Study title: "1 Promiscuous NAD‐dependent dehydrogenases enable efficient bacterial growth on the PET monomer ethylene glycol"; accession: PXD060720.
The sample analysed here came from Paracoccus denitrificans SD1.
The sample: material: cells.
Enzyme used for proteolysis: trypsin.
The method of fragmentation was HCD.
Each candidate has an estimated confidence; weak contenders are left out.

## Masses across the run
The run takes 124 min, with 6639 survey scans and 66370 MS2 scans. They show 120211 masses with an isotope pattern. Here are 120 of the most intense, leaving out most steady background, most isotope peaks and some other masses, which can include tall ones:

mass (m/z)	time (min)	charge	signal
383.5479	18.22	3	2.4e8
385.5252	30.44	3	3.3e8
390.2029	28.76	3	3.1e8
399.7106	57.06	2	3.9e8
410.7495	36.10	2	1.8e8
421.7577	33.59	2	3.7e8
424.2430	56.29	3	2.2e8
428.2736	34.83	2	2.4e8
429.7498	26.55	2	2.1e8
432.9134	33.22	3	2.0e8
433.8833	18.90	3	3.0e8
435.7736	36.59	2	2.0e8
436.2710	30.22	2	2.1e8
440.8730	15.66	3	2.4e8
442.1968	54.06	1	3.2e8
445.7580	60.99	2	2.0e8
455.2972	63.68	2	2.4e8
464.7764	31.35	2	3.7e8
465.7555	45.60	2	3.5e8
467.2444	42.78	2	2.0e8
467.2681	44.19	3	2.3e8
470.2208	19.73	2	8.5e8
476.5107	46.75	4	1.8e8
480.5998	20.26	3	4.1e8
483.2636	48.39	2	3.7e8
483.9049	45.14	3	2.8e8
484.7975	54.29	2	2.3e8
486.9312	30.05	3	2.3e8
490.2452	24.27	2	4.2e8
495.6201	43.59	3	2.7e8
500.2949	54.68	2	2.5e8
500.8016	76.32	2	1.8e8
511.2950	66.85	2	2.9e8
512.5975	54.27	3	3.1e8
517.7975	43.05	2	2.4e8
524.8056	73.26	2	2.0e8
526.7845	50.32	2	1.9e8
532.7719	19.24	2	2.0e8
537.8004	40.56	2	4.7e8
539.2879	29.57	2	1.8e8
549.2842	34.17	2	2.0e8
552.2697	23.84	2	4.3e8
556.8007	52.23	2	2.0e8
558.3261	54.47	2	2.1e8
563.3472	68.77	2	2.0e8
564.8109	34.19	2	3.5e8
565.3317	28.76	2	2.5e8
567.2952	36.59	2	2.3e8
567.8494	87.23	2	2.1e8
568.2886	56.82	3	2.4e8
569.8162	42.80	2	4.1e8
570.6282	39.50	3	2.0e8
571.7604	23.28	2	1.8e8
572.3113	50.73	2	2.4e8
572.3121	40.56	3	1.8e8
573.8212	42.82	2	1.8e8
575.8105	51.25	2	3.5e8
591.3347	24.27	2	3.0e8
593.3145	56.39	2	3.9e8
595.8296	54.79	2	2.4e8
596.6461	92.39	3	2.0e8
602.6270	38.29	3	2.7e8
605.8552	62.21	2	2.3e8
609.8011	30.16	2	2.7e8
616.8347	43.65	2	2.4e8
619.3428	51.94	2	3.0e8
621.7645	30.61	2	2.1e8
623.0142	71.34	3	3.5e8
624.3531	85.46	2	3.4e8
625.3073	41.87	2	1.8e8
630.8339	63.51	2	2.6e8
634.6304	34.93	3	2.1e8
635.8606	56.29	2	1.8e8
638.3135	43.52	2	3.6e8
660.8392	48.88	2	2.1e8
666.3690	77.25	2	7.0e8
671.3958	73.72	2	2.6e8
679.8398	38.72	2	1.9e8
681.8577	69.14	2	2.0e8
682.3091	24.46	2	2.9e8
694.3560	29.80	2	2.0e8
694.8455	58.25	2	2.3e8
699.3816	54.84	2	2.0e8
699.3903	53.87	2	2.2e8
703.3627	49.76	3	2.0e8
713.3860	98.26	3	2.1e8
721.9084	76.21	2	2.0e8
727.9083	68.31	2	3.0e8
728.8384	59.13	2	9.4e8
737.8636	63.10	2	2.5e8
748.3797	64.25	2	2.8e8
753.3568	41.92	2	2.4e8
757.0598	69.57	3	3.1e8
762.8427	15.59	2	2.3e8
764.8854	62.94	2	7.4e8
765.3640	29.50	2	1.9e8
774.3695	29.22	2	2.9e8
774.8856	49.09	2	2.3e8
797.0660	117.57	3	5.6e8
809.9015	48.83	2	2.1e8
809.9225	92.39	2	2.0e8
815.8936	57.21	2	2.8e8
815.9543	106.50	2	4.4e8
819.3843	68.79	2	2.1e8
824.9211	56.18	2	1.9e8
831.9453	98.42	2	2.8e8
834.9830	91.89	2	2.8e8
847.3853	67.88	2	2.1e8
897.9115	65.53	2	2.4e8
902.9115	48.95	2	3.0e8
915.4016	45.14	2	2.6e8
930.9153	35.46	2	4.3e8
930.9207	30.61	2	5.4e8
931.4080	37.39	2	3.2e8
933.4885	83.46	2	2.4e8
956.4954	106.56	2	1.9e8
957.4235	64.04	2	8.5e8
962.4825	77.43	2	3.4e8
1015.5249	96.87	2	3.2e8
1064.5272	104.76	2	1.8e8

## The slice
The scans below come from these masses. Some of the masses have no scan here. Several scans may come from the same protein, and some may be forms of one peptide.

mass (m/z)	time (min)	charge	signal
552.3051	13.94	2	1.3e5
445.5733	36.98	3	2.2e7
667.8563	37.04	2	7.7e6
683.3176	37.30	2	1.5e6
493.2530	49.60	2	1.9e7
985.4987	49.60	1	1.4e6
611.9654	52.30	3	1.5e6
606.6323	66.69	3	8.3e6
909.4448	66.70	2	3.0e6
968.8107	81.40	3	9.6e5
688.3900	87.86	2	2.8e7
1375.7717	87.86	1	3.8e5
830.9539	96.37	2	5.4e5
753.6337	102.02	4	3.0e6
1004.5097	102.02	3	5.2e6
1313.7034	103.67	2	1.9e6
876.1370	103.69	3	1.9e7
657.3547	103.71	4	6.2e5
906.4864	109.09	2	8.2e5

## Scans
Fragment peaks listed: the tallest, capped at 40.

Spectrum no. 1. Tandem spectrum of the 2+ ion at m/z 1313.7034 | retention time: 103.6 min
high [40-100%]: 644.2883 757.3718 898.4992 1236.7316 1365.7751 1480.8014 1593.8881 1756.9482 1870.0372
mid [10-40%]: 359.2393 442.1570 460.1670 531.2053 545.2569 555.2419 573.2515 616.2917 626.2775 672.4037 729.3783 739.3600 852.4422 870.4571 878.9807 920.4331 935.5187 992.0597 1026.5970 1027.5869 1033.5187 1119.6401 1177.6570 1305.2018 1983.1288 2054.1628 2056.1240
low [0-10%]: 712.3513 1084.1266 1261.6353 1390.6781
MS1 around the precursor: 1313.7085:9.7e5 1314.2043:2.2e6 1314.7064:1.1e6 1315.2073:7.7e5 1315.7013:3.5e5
Possible peptides:
#1 TGDDAIAILYLDEPLKPEALEALR - 0.99
Peak identities: 1236.7316 y11, 1756.9482 y15, 898.4992 y8, 1870.0372 y16, 1480.8014 y13, 644.2883 b7, 1365.7751 y12, 757.3718 b8, 1593.8881 y14, 870.4571 b9, 626.2775 b7-H2O, 460.1670 b5, 2054.1628 y18, 1033.5187 b10, 1983.1288 y17, 1027.5869 y18^2, 573.2515 b6, 739.3600 b8-H2O, 1119.6401 y20^2, 555.2419 b6-H2O, 935.5187 y16^2, 442.1570 b5-H2O, 1305.2018 parent-NH3^2, 992.0597 y17^2, 672.4037 y6, 545.2569 a6, 1026.5970 y9, 616.2917 a7, 729.3783 a8, 359.2393 y3, 878.9807 y15^2, 852.4422 b9-H2O, 1261.6353 b12, 1084.1266 y19^2, 1390.6781 b13

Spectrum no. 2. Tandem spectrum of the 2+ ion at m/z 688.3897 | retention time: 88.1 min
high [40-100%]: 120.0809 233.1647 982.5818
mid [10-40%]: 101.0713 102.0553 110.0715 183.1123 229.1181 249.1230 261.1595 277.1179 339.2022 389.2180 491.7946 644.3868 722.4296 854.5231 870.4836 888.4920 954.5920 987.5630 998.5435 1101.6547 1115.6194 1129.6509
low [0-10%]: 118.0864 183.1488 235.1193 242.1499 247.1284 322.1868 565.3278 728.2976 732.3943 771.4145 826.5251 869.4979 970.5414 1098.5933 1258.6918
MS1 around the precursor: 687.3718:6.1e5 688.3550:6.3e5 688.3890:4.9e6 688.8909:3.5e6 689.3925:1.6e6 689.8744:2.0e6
Possible peptides:
#1 FLQVRPLQFEV - 0.99
Peak identities: 120.0809 Imm-F, 233.1647 a2, 982.5818 b8, 229.1181 y2-H2O, 277.1179 int(FE), 1115.6194 y9, 644.3868 b5, 1129.6509 b9, 101.0713 Imm-Q, 987.5630 y8, 1101.6547 a9, 261.1595 b2, 491.7946 b8^2, 389.2180 b3, 249.1230 int(FE-CO), 854.5231 b7, 888.4920 y7, 870.4836 y7-H2O, 954.5920 a8, 102.0553 Imm-E, 339.2022 int(PLQ), 1258.6918 b10, 118.0864 y1, 1098.5933 y9-NH3, 247.1284 y2, 565.3278 b9^2, 826.5251 a7, 242.1499 int(LQ), 732.3943 y6, 970.5414 y8-NH3

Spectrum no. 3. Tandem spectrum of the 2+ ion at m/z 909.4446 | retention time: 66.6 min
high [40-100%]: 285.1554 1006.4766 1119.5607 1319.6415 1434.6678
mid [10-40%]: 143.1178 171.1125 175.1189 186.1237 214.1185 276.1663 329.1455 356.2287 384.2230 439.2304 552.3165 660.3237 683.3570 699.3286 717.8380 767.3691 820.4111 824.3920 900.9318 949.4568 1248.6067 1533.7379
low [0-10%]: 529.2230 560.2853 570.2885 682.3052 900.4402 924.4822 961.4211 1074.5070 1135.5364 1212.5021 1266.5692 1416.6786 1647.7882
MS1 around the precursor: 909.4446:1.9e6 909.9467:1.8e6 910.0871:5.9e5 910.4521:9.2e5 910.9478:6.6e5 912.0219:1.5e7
Possible peptides:
#1 GINVDAEIGEHMLYTR - 0.99
Peak identities: 1006.4766 y8, 1434.6678 y12, 285.1554 b3, 1119.5607 y9, 1319.6415 y11, 1248.6067 y10, 820.4111 y6, 143.1178 a2, 824.3920 y14^2, 171.1125 b2, 660.3237 y11^2, 439.2304 y3, 186.1237 int(NV-CO), 699.3286 b7, 214.1185 int(NV), 683.3570 y5, 949.4568 y7, 175.1189 y1, 1533.7379 y13, 329.1455 int(NVD), 356.2287 a4, 767.3691 y13^2, 552.3165 y4, 717.8380 y12^2, 900.9318 parent-NH3^2, 276.1663 y2, 384.2230 b4, 900.4402 parent-H2O^2, 682.3052 b7-NH3, 1135.5364 b11, 1647.7882 y14, 560.2853 y9^2, 570.2885 b6, 1266.5692 b12

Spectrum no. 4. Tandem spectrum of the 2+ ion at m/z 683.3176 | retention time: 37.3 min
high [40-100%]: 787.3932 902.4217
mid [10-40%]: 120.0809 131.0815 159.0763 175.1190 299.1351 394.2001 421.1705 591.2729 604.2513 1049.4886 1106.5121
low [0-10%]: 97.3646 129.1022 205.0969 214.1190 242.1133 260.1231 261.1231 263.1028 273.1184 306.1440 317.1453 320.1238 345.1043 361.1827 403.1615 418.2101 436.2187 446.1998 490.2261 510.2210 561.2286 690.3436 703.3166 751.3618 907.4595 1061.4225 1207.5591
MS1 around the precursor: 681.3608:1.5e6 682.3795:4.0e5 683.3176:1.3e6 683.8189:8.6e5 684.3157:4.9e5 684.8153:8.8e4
Possible peptides:
#1 SATGFDPVTEADR - 0.99
Peak identities: 787.3932 y7, 902.4217 y8, 159.0763 b2, 120.0809 Imm-F, 1106.5121 y10, 421.1705 int(TGFD), 131.0815 a2, 394.2001 y7^2, 175.1190 y1, 591.2729 y5, 1049.4886 y9, 299.1351 b4-H2O, 260.1231 b3, 1207.5591 y11, 306.1440 int(TGF), 561.2286 b6-H2O, 263.1028 int(FD), 490.2261 y4, 320.1238 int(GFD), 690.3436 y6, 446.1998 b5-H2O, 317.1453 b4, 361.1827 y3, 205.0969 int(GF), 242.1133 b3-H2O, 273.1184 y2-NH3

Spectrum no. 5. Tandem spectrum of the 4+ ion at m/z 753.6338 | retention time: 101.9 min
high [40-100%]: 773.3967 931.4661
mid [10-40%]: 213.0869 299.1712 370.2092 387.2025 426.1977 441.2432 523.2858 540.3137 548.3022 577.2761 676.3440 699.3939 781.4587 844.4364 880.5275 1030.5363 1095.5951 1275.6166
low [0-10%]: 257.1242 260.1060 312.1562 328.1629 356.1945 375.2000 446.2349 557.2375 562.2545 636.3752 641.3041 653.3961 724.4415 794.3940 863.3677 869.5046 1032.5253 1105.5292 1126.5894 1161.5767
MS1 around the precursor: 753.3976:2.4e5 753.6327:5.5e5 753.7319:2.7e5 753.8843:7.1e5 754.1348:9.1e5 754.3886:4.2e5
Possible peptides:
#1 ALNAAVIAGVMQATNPDVNMVSAPVMAAER - 0.99
Peak identities: 931.4661 y9, 773.3967 y7, 1030.5363 y10, 540.3137 b6, 387.2025 y7^2, 844.4364 y8, 577.2761 y5, 299.1712 b3, 426.1977 int(NPDV), 441.2432 b5, 1275.6166 y12, 880.5275 b10, 781.4587 b9, 523.2858 b6-NH3, 213.0869 int(PD), 370.2092 b4, 676.3440 y6, 446.2349 y4, 653.3961 b7, 557.2375 int(PDVNM), 636.3752 b7-NH3, 312.1562 int(PDV), 1161.5767 y11, 724.4415 b8, 257.1242 int(NAA), 356.1945 int(NAAV), 260.1060 int(MQ), 375.2000 y3

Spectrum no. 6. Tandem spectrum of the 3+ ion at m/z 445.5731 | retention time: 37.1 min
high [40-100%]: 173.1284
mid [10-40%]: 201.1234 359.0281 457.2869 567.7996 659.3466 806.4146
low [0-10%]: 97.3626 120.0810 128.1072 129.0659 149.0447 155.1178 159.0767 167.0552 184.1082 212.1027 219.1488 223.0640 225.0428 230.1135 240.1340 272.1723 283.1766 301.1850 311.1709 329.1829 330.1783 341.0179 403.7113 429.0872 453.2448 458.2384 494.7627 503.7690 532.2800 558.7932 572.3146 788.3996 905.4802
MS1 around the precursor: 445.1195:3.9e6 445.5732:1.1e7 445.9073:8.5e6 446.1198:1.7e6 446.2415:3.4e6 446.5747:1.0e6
Possible peptides:
#1 SIAGTVFSDGKPR - 0.99
Peak identities: 173.1284 a2, 806.4146 y7, 659.3466 y6, 201.1234 b2, 567.7996 y11^2, 457.2869 y4, 283.1766 int(GKP), 230.1135 int(AGT), 403.7113 y7^2, 212.1027 int(AGT-H2O), 532.2800 b11^2, 311.1709 b4-H2O, 453.2448 y8^2, 272.1723 y2, 572.3146 y5, 905.4802 y8, 120.0810 Imm-F, 558.7932 y11-H2O^2, 301.1850 a4, 329.1829 b4, 494.7627 y9-H2O^2, 330.1783 y6^2, 503.7690 y9^2, 159.0767 int(GT), 788.3996 y7-H2O, 129.0659 int(AG)

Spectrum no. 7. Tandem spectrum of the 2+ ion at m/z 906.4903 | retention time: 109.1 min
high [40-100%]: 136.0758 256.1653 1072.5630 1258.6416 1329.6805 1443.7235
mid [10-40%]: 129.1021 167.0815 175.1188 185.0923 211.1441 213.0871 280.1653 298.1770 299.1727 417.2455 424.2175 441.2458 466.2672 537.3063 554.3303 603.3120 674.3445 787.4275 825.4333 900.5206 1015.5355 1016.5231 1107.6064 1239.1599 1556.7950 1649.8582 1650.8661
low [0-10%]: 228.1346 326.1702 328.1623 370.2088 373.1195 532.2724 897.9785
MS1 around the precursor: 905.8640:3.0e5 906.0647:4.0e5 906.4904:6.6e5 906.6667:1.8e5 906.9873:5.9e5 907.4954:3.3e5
Possible peptides:
#1 AAILNAWGDLIAADLER - 0.90
Peak identities: 1072.5630 y10, 1258.6416 y11, 1443.7235 y13, 256.1653 b3, 1329.6805 y12, 674.3445 y6, 900.5206 y8, 787.4275 y7, 417.2455 y3, 554.3303 b6, 175.1188 y1, 1015.5355 y9, 603.3120 y5, 466.2672 b5-NH3, 537.3063 b6-NH3, 1556.7950 y14, 299.1727 int(LNA), 228.1346 int(LN), 532.2724 y4, 897.9785 parent-NH3^2

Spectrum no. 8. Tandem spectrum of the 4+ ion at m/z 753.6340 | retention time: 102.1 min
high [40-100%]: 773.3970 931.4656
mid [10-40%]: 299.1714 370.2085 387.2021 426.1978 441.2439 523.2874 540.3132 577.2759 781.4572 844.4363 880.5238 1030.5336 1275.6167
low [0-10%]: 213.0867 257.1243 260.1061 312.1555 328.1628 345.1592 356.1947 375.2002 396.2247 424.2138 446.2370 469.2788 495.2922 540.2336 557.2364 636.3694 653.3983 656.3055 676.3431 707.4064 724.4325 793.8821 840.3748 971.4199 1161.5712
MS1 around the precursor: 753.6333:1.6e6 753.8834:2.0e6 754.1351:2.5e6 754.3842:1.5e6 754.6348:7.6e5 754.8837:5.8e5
Same precursor as scan 5 and at about the same time. Recurring here: scan 5's y6, y7, y7^2, y8, y9, y10, y11 and y12.
Possible peptides:
#1 ALNAAVIAGVMQATNPDVNMVSAPVMAAER - 0.99
Peak identities: 931.4656 y9, 773.3970 y7, 1030.5336 y10, 540.3132 b6, 387.2021 y7^2, 577.2759 y5, 844.4363 y8, 426.1978 int(NPDV), 441.2439 b5, 1275.6167 y12, 299.1714 b3, 781.4572 b9, 370.2085 b4, 880.5238 b10, 523.2874 b6-NH3, 653.3983 b7, 213.0867 int(PD), 676.3431 y6, 724.4325 b8, 260.1061 int(MQ), 446.2370 y4, 557.2364 int(PDVNM), 257.1243 int(NAA), 1161.5712 y11, 356.1947 int(NAAV), 312.1555 int(PDV), 636.3694 b7-NH3, 793.8821 y15^2, 656.3055 int(PDVNMV), 375.2002 y3, 424.2138 b5-NH3, 345.1592 int(VNM), 707.4064 b8-NH3

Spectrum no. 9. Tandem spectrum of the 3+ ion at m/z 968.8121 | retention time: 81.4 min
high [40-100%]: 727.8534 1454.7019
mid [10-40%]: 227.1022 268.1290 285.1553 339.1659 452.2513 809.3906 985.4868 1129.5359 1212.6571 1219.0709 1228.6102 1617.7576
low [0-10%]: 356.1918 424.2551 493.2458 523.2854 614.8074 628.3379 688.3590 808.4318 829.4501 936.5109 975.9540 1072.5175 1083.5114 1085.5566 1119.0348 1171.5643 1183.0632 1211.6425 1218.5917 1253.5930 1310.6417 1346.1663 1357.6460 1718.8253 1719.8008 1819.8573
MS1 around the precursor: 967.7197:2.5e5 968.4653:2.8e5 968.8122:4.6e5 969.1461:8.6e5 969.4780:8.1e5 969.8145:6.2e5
Possible peptides:
#1 QGVALAEATLMTTYPEVGSPAEHAAFSR - 0.99
Peak identities: 1454.7019 y14, 727.8534 y14^2, 1129.5359 y11, 985.4868 y9, 285.1553 b3, 339.1659 b4-NH3, 452.2513 b5-NH3, 268.1290 b3-NH3, 1617.7576 y15, 809.3906 y15^2, 227.1022 int(PE), 1228.6102 y12, 1819.8573 y17, 523.2854 b6-NH3, 356.1918 b4, 688.3590 y6, 1072.5175 y10, 1718.8253 y16, 1218.5917 y23^2, 493.2458 y9^2, 936.5109 b10-H2O, 1357.6460 y13, 1310.6417 y25^2, 975.9540 y18^2, 1183.0632 y22^2, 614.8074 y12^2, 1085.5566 b11

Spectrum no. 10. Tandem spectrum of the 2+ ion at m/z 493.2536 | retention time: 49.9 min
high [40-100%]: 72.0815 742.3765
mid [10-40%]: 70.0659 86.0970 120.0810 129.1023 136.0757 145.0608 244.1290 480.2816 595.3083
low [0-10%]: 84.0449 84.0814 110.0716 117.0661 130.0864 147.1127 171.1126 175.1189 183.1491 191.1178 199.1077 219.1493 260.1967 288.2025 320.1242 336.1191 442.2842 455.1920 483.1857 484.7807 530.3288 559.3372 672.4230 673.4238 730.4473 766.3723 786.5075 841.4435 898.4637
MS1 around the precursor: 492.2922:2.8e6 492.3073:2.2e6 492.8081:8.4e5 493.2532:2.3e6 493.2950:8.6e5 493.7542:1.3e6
Possible peptides:
#1 SGVFDGYIK - 0.99
Peak identities: 72.0815 Imm-V, 742.3765 y6, 86.0970 Imm-L/I, 120.0810 Imm-F, 595.3083 y5, 145.0608 b2, 480.2816 y4, 244.1290 b3, 129.1023 y1-H2O, 136.0757 Imm-Y, 260.1967 y2, 147.1127 y1, 117.0661 a2, 483.1857 int(FDGY), 336.1191 int(DGY), 841.4435 y7, 84.0814 Imm-K-NH3, 130.0864 y1-NH3, 320.1242 int(FDG), 898.4637 y8

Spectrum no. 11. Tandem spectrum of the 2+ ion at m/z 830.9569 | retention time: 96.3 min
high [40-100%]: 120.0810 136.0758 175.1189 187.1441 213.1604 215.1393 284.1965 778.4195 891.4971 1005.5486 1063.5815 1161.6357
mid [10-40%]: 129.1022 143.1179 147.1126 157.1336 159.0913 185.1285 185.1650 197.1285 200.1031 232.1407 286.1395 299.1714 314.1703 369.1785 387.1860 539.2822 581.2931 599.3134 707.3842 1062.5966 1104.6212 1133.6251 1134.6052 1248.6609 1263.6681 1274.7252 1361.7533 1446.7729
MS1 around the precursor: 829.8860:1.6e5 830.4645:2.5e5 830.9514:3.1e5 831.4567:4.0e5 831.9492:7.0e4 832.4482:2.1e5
Possible peptides:
#1 TLGDLGVNIANFTLGR - 0.99
Peak identities: 1005.5486 y9, 1161.6357 y11, 187.1441 a2, 778.4195 y7, 120.0810 Imm-F, 215.1393 b2, 891.4971 y8, 175.1189 y1, 387.1860 b4, 1446.7729 y14, 1104.6212 y10, 1274.7252 y12, 707.3842 y6, 299.1714 int(NIA), 157.1336 int(IA-CO), 185.1285 int(IA), 197.1285 b2-H2O, 286.1395 int(LGD), 539.2822 b6-H2O, 232.1407 y2, 369.1785 b4-H2O

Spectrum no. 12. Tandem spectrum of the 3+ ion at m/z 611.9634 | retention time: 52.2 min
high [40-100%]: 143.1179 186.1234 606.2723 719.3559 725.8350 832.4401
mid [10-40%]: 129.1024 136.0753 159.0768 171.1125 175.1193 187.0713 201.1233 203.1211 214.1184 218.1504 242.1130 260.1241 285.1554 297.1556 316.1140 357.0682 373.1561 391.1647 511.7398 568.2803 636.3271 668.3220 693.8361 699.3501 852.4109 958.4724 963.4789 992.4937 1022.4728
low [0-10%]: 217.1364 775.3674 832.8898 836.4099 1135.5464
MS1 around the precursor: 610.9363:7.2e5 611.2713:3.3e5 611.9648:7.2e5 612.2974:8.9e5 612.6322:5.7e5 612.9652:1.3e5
Relative to scan 3, this peptide measures about 15.99 Da heavier. Recurring here: that scan's b2, b3, b11 and y1. Shifted by that mass, divided by the ion's charge: scan 3's y5 to 699.3501, y6 to 836.4099, y8 to 1022.4728, y11^2 to 668.3220, y12^2 to 725.8350.
Possible peptides:
#1 GINVDAEIGEHM[+15.9949]LYTR - 0.99
Peak identities: 143.1179 a2, 725.8350 y12^2, 285.1554 b3, 171.1125 b2, 1022.4728 y8, 693.8361 y12-CH4SO^2, 316.1140 int(DAE), 958.4724 y8-CH4SO, 175.1193 y1, 668.3220 y11^2, 636.3271 y11-CH4SO^2, 852.4109 b9-NH3, 136.0753 Imm-Y, 699.3501 y5, 511.7398 y8^2, 775.3674 y13^2, 1135.5464 b11, 836.4099 y6

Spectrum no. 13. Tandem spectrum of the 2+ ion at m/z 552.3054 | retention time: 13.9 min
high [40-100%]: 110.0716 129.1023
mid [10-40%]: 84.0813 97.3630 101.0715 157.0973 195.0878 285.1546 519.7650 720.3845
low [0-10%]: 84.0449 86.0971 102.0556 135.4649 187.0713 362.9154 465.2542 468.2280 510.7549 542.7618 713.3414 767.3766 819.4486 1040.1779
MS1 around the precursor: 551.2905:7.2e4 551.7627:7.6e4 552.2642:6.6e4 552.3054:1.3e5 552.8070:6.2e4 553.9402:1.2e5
Possible peptides:
#1 GVQVATTTQAK - 0.90
Peak identities: 129.1023 a2, 157.0973 b2, 285.1546 b3, 101.0715 Imm-Q, 84.0813 Imm-K-NH3, 720.3845 y7, 819.4486 y8, 465.2542 y9-H2O^2, 84.0449 Imm-Q-NH3

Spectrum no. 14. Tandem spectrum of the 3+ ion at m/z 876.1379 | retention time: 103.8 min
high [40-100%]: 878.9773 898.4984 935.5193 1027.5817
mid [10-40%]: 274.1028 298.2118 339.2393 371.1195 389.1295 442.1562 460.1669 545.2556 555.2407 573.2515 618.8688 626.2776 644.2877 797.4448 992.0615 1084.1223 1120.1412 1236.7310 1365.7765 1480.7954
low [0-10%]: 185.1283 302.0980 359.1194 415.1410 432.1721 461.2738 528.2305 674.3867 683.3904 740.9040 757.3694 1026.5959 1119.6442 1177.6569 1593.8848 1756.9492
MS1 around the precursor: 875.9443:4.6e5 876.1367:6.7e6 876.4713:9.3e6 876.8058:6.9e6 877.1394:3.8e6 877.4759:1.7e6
Same neutral mass as scan 1, at another charge and at about the same time. Shared peaks include scan 1's y14, y15, y15^2, y16^2, y17^2, y18^2, y19^2 and y20^2.
Possible peptides:
#1 TGDDAIAILYLDEPLKPEALEALR - 0.99
Peak identities: 1027.5817 y18^2, 898.4984 y8, 935.5193 y16^2, 878.9773 y15^2, 1236.7310 y11, 992.0615 y17^2, 460.1669 b5, 1084.1223 y19^2, 442.1562 b5-H2O, 389.1295 b4, 274.1028 b3, 1480.7954 y13, 797.4448 y14^2, 1120.1412 y20^2 13C, 644.2877 b7, 573.2515 b6, 555.2407 b6-H2O, 626.2776 b7-H2O, 545.2556 a6, 371.1195 b4-H2O, 618.8688 y11^2, 298.2118 int(IAI), 1365.7765 y12, 339.2393 int(PLK), 740.9040 y13^2, 1593.8848 y14, 683.3904 y12^2, 461.2738 int(AILY), 674.3867 y12-H2O^2, 757.3694 b8, 1026.5959 y9, 359.1194 int(GDDA), 432.1721 a5, 185.1283 int(AI), 1119.6442 y20^2, 1756.9492 y15, 302.0980 int(DDA)

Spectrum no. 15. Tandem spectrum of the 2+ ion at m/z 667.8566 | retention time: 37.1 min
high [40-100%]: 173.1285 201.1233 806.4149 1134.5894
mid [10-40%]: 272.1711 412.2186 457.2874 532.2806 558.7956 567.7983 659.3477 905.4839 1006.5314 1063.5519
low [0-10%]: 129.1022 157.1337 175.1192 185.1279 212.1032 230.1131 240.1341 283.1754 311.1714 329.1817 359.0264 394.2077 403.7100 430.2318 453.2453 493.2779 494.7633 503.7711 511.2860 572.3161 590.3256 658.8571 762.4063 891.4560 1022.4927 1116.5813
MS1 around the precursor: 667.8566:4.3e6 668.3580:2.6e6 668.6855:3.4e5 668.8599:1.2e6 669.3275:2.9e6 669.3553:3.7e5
The same neutral mass as scan 6, in a different charge state and at about the same time. The peaks in common include that scan's y5, y6, y7, y7^2, y8, y8^2, y9^2 and y11^2.
Possible peptides:
#1 SIAGTVFSDGKPR - 0.99
Peak identities: 173.1285 a2, 806.4149 y7, 201.1233 b2, 1134.5894 y11, 567.7983 y11^2, 905.4839 y8, 659.3477 y6, 457.2874 y4, 272.1711 y2, 412.2186 b5-H2O, 1006.5314 y9, 558.7956 y11-H2O^2, 311.1714 b4-H2O, 511.2860 b6-H2O, 230.1131 int(AGT), 572.3161 y5, 658.8571 parent-H2O^2, 283.1754 int(GKP), 185.1279 int(IA), 1116.5813 y11-H2O, 329.1817 b4, 403.7100 y7^2, 175.1192 y1, 503.7711 y9^2, 212.1032 int(AGT-H2O), 494.7633 y9-H2O^2, 453.2453 y8^2, 157.1337 int(IA-CO), 430.2318 b5

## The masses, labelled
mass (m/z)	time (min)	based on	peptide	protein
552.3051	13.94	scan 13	GVQVATTTQAK	D-3-phosphoglycerate dehydrogenase (A1B082)
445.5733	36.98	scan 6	SIAGTVFSDGKPR	D-3-phosphoglycerate dehydrogenase (A1B082)
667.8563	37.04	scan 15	SIAGTVFSDGKPR	D-3-phosphoglycerate dehydrogenase (A1B082)
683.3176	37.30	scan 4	SATGFDPVTEADR	Inositol monophosphatase (A1B1U4)
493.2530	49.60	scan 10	SGVFDGYIK	D-3-phosphoglycerate dehydrogenase (A1B082)
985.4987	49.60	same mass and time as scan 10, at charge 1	SGVFDGYIK	D-3-phosphoglycerate dehydrogenase (A1B082)
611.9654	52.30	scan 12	GINVDAEIGEHM[+15.9949]LYTR	D-3-phosphoglycerate dehydrogenase (A1B082)
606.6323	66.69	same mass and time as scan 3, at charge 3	GINVDAEIGEHMLYTR	D-3-phosphoglycerate dehydrogenase (A1B082)
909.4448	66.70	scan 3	GINVDAEIGEHMLYTR	D-3-phosphoglycerate dehydrogenase (A1B082)
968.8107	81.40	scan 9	QGVALAEATLMTTYPEVGSPAEHAAFSR	Inositol monophosphatase (A1B1U4)
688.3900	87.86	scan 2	FLQVRPLQFEV	D-3-phosphoglycerate dehydrogenase (A1B082)
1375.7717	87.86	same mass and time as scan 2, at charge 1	FLQVRPLQFEV	D-3-phosphoglycerate dehydrogenase (A1B082)
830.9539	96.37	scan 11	TLGDLGVNIANFTLGR	D-3-phosphoglycerate dehydrogenase (A1B082)
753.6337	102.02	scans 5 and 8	ALNAAVIAGVMQATNPDVNMVSAPVMAAER	D-3-phosphoglycerate dehydrogenase (A1B082)
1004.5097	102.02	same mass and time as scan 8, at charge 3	ALNAAVIAGVMQATNPDVNMVSAPVMAAER	D-3-phosphoglycerate dehydrogenase (A1B082)
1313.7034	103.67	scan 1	TGDDAIAILYLDEPLKPEALEALR	D-3-phosphoglycerate dehydrogenase (A1B082)
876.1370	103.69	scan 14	TGDDAIAILYLDEPLKPEALEALR	D-3-phosphoglycerate dehydrogenase (A1B082)
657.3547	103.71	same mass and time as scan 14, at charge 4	TGDDAIAILYLDEPLKPEALEALR	D-3-phosphoglycerate dehydrogenase (A1B082)
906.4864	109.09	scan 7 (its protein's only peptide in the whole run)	AAILNAWGDLIAADLER	Aldehyde dehydrogenase (NAD(+)) (A1B0W8) (rests on one peptide)

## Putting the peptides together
- Scans 1, 2, 3, 5, 6, 8, 10, 11, 12, 13, 14 and 15: 8 peptides of D-3-phosphoglycerate dehydrogenase (Pden_0814, A1B082). These scans cover residues 366-415, 426-438, 444-459, 473-488, 491-514 and 519-529 of its 529 residues.
- Scans 4 and 9: 2 peptides of Inositol monophosphatase (Pden_1387, A1B1U4). These scans cover residues 46-58 and 159-186 of its 271 residues.